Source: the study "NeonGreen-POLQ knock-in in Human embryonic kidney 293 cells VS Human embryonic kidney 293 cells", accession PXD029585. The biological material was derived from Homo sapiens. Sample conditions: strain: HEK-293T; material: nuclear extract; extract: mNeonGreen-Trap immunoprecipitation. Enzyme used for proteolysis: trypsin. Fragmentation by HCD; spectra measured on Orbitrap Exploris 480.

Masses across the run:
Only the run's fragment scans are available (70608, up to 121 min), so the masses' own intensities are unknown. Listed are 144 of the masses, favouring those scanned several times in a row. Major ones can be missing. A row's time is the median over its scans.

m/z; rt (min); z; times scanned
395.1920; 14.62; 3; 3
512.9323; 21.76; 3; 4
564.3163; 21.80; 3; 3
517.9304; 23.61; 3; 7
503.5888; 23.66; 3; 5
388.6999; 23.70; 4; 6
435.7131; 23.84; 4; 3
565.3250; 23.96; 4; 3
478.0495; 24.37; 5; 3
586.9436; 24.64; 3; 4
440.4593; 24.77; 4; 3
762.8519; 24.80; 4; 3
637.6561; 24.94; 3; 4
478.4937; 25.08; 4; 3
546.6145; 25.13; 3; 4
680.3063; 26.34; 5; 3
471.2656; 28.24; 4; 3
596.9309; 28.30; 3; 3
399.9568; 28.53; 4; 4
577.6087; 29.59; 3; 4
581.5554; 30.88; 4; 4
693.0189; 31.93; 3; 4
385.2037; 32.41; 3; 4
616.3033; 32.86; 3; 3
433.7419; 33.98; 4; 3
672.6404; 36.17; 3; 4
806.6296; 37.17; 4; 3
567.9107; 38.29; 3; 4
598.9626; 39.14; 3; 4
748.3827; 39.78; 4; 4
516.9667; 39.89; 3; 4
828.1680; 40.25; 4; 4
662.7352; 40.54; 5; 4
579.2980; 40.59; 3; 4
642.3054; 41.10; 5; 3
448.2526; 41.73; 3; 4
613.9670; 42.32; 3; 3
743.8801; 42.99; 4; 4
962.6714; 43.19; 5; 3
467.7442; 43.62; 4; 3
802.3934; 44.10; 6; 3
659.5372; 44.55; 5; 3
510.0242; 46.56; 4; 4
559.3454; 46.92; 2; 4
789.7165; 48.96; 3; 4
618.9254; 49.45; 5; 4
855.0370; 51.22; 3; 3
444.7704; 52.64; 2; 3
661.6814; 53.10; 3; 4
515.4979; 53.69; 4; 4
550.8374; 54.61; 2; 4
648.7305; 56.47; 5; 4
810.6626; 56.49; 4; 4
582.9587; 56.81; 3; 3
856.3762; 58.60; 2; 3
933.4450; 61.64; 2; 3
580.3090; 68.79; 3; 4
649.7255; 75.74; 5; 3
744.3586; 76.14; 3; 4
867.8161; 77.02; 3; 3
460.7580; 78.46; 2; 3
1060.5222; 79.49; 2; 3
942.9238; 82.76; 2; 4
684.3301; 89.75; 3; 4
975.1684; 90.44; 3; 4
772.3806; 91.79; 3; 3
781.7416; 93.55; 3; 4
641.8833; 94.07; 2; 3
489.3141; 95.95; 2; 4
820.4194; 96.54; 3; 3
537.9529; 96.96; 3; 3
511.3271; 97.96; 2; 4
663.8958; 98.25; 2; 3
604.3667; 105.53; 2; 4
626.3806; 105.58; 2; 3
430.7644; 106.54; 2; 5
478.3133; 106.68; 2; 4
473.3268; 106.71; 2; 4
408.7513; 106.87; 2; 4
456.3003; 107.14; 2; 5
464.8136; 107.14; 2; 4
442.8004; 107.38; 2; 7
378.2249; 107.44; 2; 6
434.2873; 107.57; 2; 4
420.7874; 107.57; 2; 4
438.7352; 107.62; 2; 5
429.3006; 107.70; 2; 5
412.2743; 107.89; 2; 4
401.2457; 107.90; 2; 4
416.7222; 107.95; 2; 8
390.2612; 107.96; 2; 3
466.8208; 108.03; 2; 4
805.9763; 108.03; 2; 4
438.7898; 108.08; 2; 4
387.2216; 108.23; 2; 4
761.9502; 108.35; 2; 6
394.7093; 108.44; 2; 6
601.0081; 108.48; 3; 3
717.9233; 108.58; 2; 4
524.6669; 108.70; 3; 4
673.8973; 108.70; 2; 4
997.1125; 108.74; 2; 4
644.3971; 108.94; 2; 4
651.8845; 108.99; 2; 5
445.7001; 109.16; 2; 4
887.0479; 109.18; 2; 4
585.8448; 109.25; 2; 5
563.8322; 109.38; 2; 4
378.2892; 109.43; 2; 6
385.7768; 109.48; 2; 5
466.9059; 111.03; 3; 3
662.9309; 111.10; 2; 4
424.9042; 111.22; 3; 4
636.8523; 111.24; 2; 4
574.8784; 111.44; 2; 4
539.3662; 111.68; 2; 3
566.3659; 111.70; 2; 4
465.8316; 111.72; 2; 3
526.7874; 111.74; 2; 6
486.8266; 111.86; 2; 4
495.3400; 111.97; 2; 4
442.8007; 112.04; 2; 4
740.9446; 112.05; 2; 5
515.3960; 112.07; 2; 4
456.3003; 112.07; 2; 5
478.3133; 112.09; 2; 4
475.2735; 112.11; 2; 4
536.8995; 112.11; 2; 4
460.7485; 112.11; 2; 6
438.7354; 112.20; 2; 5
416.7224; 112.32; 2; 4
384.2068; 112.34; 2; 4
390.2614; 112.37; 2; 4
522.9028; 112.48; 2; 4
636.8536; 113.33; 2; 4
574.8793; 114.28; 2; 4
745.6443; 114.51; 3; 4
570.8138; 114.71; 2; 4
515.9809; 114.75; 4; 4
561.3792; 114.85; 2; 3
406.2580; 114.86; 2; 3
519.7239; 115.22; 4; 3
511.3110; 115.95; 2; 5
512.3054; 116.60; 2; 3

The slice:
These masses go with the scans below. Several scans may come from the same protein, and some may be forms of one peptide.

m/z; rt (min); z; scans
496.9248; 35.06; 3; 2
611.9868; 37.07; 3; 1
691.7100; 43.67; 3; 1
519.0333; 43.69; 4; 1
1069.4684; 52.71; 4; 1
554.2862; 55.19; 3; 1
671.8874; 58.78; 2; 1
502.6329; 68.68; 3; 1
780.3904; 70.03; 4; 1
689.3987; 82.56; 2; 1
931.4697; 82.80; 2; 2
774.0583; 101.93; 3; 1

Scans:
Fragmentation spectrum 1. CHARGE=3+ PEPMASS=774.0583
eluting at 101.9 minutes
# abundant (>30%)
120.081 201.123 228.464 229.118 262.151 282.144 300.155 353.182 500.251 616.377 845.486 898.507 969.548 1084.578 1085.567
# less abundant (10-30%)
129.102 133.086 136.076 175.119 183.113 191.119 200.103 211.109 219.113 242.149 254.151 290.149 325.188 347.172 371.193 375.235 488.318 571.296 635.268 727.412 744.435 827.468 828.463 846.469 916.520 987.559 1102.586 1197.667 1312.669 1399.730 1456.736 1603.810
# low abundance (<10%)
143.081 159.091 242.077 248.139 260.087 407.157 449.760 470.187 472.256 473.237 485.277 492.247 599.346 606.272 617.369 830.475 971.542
Suggested sequence: QM(ox)VDVKENYQSTLPKAEAPR
Estimated probability: 0.60
From: Neurotrophin-3 (NTF3, P20783), if the peptide is right
Peak identities: 175.119 [y1], 472.256 [y4], 1197.667 [y11], 1603.810 [y14], 1456.736 [y13-H2O], 347.172 [a3], 136.076 [immonium Y]

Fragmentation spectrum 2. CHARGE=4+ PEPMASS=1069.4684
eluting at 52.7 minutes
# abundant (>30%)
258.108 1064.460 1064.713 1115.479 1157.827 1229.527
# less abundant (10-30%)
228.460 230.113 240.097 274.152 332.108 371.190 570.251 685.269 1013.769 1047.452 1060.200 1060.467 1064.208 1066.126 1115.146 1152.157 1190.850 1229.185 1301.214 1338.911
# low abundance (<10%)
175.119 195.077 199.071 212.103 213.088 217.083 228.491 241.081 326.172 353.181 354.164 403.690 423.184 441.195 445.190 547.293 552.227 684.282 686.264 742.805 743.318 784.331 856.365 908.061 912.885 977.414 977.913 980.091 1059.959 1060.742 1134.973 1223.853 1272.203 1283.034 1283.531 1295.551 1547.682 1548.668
Suggested sequence: QEISEDVQFGTTSERPAENAEENPESEEGFESGDRSER as its M+3 isotope
Estimated probability: 0.80
Other contenders: QEISEDVQFGTTSERPAEN(deam)AEENPESEEGFESGDRSER as its M+2 isotope [0.05]
Deamidation and a 13C precursor both add about 1 Da.
From: Zinc finger protein 436 (ZNF436, Q9C0F3)
Peak identities for the first candidate: 175.119 [y1], 547.293 [y4], 274.152 [y4^2+], 403.690 [y7^2+], 570.251 [y10^2+], 742.805 [y13^2+], 912.885 [y16^2+], 977.414 [y17^2+], 1283.034 [y23^2+], 1066.126 [y29^3+], 1115.146 [y30^3+], 1157.827 [y31^3+], 1190.850 [y32^3+], 1229.185 [y33^3+], 1272.203 [y34^3+], 1301.214 [y35^3+], 1338.911 [y36^3+], 258.108 [b2], 371.190 [b3], 240.097 [b2-H2O], 241.081 [b2-NH3], 353.181 [b3-H2O], 354.164 [b3-NH3], 441.195 [b4-NH3], 684.282 [b6-H2O], 685.269 [b6-NH3], 784.331 [b7-NH3], 1115.479 [b10-H2O], 230.113 [a2], 1064.208 [prec-H2O^4+], 1064.460 [prec-NH3^4+], 199.071 [int(SE-H2O)], 212.103 [int(NP)], 217.083 [int(SE)], 332.108 [int(SED)], 445.190 [int(ISED)], 977.913 [y17^2+ M+1], 1064.713 [prec-NH3^4+ M+1], 1229.527 [y33^3+ M+1], 1283.531 [y23^2+ M+1]

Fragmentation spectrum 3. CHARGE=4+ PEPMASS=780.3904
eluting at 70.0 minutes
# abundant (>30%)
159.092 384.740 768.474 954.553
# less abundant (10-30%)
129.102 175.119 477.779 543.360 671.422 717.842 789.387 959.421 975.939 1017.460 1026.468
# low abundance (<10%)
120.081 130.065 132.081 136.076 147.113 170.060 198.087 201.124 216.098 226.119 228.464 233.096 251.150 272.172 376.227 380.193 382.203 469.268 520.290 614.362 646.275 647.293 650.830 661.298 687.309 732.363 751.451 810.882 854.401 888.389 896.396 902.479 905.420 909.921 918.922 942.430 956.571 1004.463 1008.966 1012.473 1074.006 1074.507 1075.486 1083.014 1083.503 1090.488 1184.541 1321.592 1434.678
Suggested sequence: LEHGSYSNAPQHIWSENTIWPQGVLVR
Estimated probability: 0.99
From: Transmembrane protein 39A (TMEM39A, Q9NV64)
Peak identities: 175.119 [y1], 543.360 [y5], 671.422 [y6], 768.474 [y7], 384.740 [y7^2+], 954.553 [y8], 477.779 [y8^2+], 380.193 [b3], 687.309 [b6], 888.389 [b8], 959.421 [b9], 1184.541 [b11], 1321.592 [b12], 661.298 [b12^2+], 1434.678 [b13], 717.842 [b13^2+], 810.882 [b14^2+], 854.401 [b15^2+], 918.922 [b16^2+], 975.939 [b17^2+], 1026.468 [b18^2+], 1083.014 [b19^2+], 751.451 [y7-NH3], 376.227 [y7-NH3^2+], 469.268 [y8-NH3^2+], 909.921 [b16-H2O^2+], 1017.460 [b18-H2O^2+], 1074.006 [b19-H2O^2+], 1074.507 [b19-NH3^2+], 198.087 [int(NT-H2O)], 216.098 [int(NT)], 226.119 [int(PQ)], 251.150 [int(HI)], 136.076 [immonium Y], 159.092 [immonium W]

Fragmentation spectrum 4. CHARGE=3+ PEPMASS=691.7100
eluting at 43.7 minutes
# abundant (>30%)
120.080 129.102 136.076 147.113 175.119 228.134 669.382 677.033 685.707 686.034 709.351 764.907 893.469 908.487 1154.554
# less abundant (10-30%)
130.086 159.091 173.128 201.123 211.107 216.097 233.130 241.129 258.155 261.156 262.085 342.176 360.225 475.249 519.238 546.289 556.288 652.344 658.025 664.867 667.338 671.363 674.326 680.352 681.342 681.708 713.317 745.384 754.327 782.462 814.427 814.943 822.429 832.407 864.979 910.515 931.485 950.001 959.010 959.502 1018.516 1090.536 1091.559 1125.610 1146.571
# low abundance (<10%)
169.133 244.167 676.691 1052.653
Suggested sequence: TRSTVAESVSQQILRQNR
Estimated probability: 0.99
From: Active regulator of SIRT1 (RPS19BP1, Q86WX3)
Peak identities: 175.119 [y1], 664.867 [y11^2+], 764.907 [y13^2+], 864.979 [y15^2+], 908.487 [y16^2+], 658.025 [y17^3+], 258.155 [b2], 745.384 [b7], 832.407 [b8], 931.485 [b9], 1018.516 [b10], 1146.571 [b11], 950.001 [b17^2+], 556.288 [y4-NH3], 669.382 [y5-NH3], 782.462 [y6-NH3], 910.515 [y7-NH3], 1125.610 [y9-NH3], 241.129 [b2-NH3], 685.707 [prec-H2O^3+], 686.034 [prec-NH3^3+]

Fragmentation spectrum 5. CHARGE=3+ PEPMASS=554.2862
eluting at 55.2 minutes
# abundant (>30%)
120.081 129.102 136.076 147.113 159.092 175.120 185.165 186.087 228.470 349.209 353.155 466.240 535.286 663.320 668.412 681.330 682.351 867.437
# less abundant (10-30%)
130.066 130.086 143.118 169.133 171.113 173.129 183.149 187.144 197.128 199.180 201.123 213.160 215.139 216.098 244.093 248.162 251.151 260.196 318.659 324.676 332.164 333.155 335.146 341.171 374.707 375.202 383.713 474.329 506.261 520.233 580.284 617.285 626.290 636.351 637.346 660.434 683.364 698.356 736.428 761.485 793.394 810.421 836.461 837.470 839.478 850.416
Suggested sequence: SQHINTLGQFWTTK
Estimated probability: 0.99
From: Short-chain dehydrogenase/reductase 3 (DHRS3, O75911)
Peak identities: 147.113 [y1], 248.162 [y2], 349.209 [y3], 535.286 [y4], 682.351 [y5], 810.421 [y6], 867.437 [y7], 216.098 [b2], 353.155 [b3], 466.240 [b4], 580.284 [b5], 681.330 [b6], 341.171 [b6^2+], 129.102 [y1-H2O], 130.086 [y1-NH3], 793.394 [y6-NH3], 850.416 [y7-NH3], 335.146 [b3-H2O], 663.320 [b6-H2O], 332.164 [b6-H2O^2+], 143.118 [int(LG-CO)], 171.113 [int(LG)], 186.087 [int(GQ)], 187.144 [int(TL-CO)], 197.128 [int(TL-H2O)], 215.139 [int(TL)], 251.151 [int(HI)], 333.155 [int(GQF)], 120.081 [immonium F], 159.092 [immonium W]

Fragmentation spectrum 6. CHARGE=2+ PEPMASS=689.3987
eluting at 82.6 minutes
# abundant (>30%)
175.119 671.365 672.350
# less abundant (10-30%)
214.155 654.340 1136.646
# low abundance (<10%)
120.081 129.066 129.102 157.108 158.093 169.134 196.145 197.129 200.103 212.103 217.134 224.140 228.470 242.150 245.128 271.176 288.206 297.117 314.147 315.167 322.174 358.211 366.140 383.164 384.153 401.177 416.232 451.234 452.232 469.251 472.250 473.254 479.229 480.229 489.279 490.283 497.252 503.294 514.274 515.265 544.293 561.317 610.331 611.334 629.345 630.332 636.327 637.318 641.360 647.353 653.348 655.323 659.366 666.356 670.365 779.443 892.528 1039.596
Suggested sequence: QLPFLLYQVTR
Estimated probability: 0.99
From: Probable proline--tRNA ligase, mitochondrial (PARS2, Q7L3T8)
Peak identities: 175.119 [y1], 503.294 [y4], 666.356 [y5], 779.443 [y6], 892.528 [y7], 1039.596 [y8], 1136.646 [y9], 242.150 [b2], 157.108 [y1-H2O], 158.093 [y1-NH3], 358.211 [y3-NH3], 224.140 [b2-H2O], 322.174 [b3-NH3], 214.155 [a2], 120.081 [immonium F]

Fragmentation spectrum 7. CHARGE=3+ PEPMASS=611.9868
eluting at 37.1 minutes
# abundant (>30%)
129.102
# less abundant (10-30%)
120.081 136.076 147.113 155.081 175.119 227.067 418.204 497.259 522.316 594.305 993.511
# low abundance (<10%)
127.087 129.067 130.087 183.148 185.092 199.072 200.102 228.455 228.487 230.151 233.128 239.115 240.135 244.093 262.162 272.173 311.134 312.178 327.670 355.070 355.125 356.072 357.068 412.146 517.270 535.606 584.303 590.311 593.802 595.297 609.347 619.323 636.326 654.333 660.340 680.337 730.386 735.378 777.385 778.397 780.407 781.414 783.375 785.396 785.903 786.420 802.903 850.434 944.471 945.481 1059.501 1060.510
Suggested sequence: KTPSQEGLPLEHVAGDR
Estimated probability: 0.90
From: tRNA (uracil-5-)-methyltransferase homolog A (TRMT2A, Q8IZ69)
Peak identities: 175.119 [y1], 418.204 [y4], 517.270 [y5], 654.333 [y6], 327.670 [y6^2+], 783.375 [y7], 993.511 [y9], 497.259 [y9^2+], 802.903 [y15^2+], 535.606 [y15^3+], 230.151 [b2], 636.326 [y6-H2O], 244.093 [int(AGD)]

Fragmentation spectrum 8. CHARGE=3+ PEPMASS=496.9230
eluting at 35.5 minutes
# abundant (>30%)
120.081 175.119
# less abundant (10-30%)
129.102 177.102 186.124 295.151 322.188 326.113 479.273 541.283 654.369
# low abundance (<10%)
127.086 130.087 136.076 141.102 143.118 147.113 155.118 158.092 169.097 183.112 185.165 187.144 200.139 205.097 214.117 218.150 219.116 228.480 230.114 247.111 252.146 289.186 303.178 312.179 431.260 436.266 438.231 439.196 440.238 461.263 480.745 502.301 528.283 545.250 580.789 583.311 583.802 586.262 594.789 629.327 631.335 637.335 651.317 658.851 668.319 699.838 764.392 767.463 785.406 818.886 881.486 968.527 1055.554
Suggested sequence: GFTQSSNLITHQR
Estimated probability: 0.99
From: Zinc finger protein 436 (ZNF436, Q9C0F3)
Peak identities: 175.119 [y1], 303.178 [y2], 440.238 [y3], 541.283 [y4], 654.369 [y5], 881.486 [y7], 968.527 [y8], 1055.554 [y9], 528.283 [y9^2+], 205.097 [b2], 158.092 [y1-NH3], 637.335 [y5-NH3], 583.311 [y10-H2O^2+], 583.802 [y10-NH3^2+], 177.102 [a2], 230.114 [int(TQ)], 120.081 [immonium F]
Further peaks fit a co-eluting peptide: IKVAEDEAEAAAAAK (3+), giving 147.113 [y1], 218.150 [y2], 289.186 [y3], 431.260 [y5], 502.301 [y6], 785.406 [b7]

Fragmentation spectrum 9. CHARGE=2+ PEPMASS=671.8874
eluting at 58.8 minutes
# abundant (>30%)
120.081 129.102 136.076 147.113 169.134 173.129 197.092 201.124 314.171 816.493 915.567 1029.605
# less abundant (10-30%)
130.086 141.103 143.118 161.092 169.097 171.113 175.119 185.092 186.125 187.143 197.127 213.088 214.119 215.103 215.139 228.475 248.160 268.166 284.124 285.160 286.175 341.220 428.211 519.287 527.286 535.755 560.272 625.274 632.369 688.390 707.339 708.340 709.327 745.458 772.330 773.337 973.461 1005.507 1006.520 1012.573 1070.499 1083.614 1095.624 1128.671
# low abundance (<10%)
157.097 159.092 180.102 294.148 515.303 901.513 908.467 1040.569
Suggested sequence: (ac)-TAVNVALIRDTK
Estimated probability: 0.99
From: Muscleblind-like protein 3 (MBNL3, Q9NUK0)
Peak identities: 147.113 [y1], 248.160 [y2], 519.287 [y4], 632.369 [y5], 745.458 [y6], 816.493 [y7], 915.567 [y8], 1029.605 [y9], 515.303 [y9^2+], 1128.671 [y10], 215.103 [b2], 314.171 [b3], 428.211 [b4], 527.286 [b5], 1095.624 [b10], 129.102 [y1-H2O], 130.086 [y1-NH3], 1012.573 [y9-NH3], 197.092 [b2-H2O], 286.175 [a3], 143.118 [int(AV-CO)], 171.113 [int(AV)], 186.125 [int(VN-CO)], 214.119 [int(VN)]

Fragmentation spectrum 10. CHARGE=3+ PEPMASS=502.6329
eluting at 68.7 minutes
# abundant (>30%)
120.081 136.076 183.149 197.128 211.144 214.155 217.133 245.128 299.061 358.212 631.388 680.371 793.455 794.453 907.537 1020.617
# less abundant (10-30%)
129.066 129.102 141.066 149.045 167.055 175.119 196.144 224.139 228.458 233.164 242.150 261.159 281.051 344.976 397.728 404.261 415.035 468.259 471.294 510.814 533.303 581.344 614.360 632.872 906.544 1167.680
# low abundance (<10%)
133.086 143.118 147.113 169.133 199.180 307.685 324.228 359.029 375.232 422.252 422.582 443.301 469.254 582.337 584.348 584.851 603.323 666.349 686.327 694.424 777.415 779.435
Against scan 6, this peptide measures about 128.09 Da heavier. Recurring here: that scan's b2. Shifted by that mass: scan 6's y4 to 631.388 (y5 here), y5 to 794.453 (y6 here), y6 to 907.537 (y7 here), y7 to 1020.617 (y8 here), y8 to 1167.680 (y9 here).
Suggested sequence: QLPFLLYQVTRK
Estimated probability: 0.99
From: Probable proline--tRNA ligase, mitochondrial (PARS2, Q7L3T8)
Peak identities: 147.113 [y1], 404.261 [y3], 631.388 [y5], 794.453 [y6], 397.728 [y6^2+], 907.537 [y7], 1020.617 [y8], 510.814 [y8^2+], 1167.680 [y9], 584.348 [y9^2+], 632.872 [y10^2+], 422.252 [y10^3+], 242.150 [b2], 129.102 [y1-H2O], 614.360 [y5-NH3], 307.685 [y5-NH3^2+], 224.139 [b2-H2O], 468.259 [b4-H2O], 581.344 [b5-H2O], 694.424 [b6-H2O], 214.155 [a2], 183.149 [int(LP-CO)], 211.144 [int(LP)], 217.133 [int(PF-CO)], 233.164 [int(FL-CO)], 245.128 [int(PF)], 261.159 [int(FL)], 358.212 [int(LPF)], 471.294 [int(LPFL)], 120.081 [immonium F], 136.076 [immonium Y], 422.582 [y10^3+ M+1], 584.851 [y9^2+ M+1]

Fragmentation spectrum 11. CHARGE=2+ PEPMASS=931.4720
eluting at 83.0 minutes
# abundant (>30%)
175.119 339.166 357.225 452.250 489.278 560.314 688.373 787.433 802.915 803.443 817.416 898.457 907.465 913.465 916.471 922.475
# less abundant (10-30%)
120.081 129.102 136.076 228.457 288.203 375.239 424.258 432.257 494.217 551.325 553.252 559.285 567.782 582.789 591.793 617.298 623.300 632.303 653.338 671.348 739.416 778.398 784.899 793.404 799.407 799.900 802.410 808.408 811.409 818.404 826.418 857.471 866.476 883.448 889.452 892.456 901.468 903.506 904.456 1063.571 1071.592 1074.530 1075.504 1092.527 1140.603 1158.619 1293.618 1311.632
Suggested sequence: no reliable match

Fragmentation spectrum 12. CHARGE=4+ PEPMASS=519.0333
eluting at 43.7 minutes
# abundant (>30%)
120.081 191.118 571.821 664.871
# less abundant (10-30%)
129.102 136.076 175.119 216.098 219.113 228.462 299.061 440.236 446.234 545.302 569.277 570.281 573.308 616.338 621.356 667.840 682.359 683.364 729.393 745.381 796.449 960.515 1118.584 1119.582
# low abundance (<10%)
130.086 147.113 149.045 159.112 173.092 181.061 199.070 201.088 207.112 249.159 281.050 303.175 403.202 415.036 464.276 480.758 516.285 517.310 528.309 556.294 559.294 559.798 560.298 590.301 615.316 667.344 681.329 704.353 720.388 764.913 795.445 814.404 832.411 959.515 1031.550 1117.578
The same neutral mass as scan 4, at another charge and at about the same time. Recurring here: scan 4's b7, b8, y1, y11^2+ and y13^2+.
Suggested sequence: TRSTVAESVSQQILRQNR
Estimated probability: 0.99
From: Active regulator of SIRT1 (RPS19BP1, Q86WX3)
Peak identities: 175.119 [y1], 464.276 [y7^2+], 528.309 [y8^2+], 571.821 [y9^2+], 621.356 [y10^2+], 664.871 [y11^2+], 729.393 [y12^2+], 764.913 [y13^2+], 446.234 [b4], 545.302 [b5], 616.338 [b6], 745.381 [b7], 832.411 [b8], 556.294 [y4-NH3], 720.388 [y12-H2O^2+], 814.404 [b8-H2O], 517.310 [a5]

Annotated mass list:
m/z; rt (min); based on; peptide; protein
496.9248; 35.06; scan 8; GFTQSSNLITHQR; ZNF436
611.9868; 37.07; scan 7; KTPSQEGLPLEHVAGDR; TRMT2A
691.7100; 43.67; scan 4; TRSTVAESVSQQILRQNR; RPS19BP1
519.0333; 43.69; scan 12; TRSTVAESVSQQILRQNR; RPS19BP1
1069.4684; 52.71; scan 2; QEISEDVQFGTTSERPAENAEENPESEEGFESGDRSER as its M+3 isotope (uncertain); ZNF436
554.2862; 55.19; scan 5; SQHINTLGQFWTTK; DHRS3
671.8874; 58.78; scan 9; (ac)-TAVNVALIRDTK; MBNL3
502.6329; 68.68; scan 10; QLPFLLYQVTRK; PARS2
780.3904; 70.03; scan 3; LEHGSYSNAPQHIWSENTIWPQGVLVR; TMEM39A
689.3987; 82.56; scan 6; QLPFLLYQVTR; PARS2
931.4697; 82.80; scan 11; not assigned; -
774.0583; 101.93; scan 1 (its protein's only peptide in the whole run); QM(ox)VDVKENYQSTLPKAEAPR (uncertain); NTF3, if the peptide is right (rests on one peptide)

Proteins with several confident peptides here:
- Scans 2 and 8: 2 peptides of Zinc finger protein 436 (ZNF436, Q9C0F3). These scans cover residues 67-104 and 426-438 of its 470 residues.
- Scans 6 and 10: 2 peptides of Probable proline--tRNA ligase, mitochondrial (PARS2, Q7L3T8). These scans cover residues 176-187 of its 475 residues.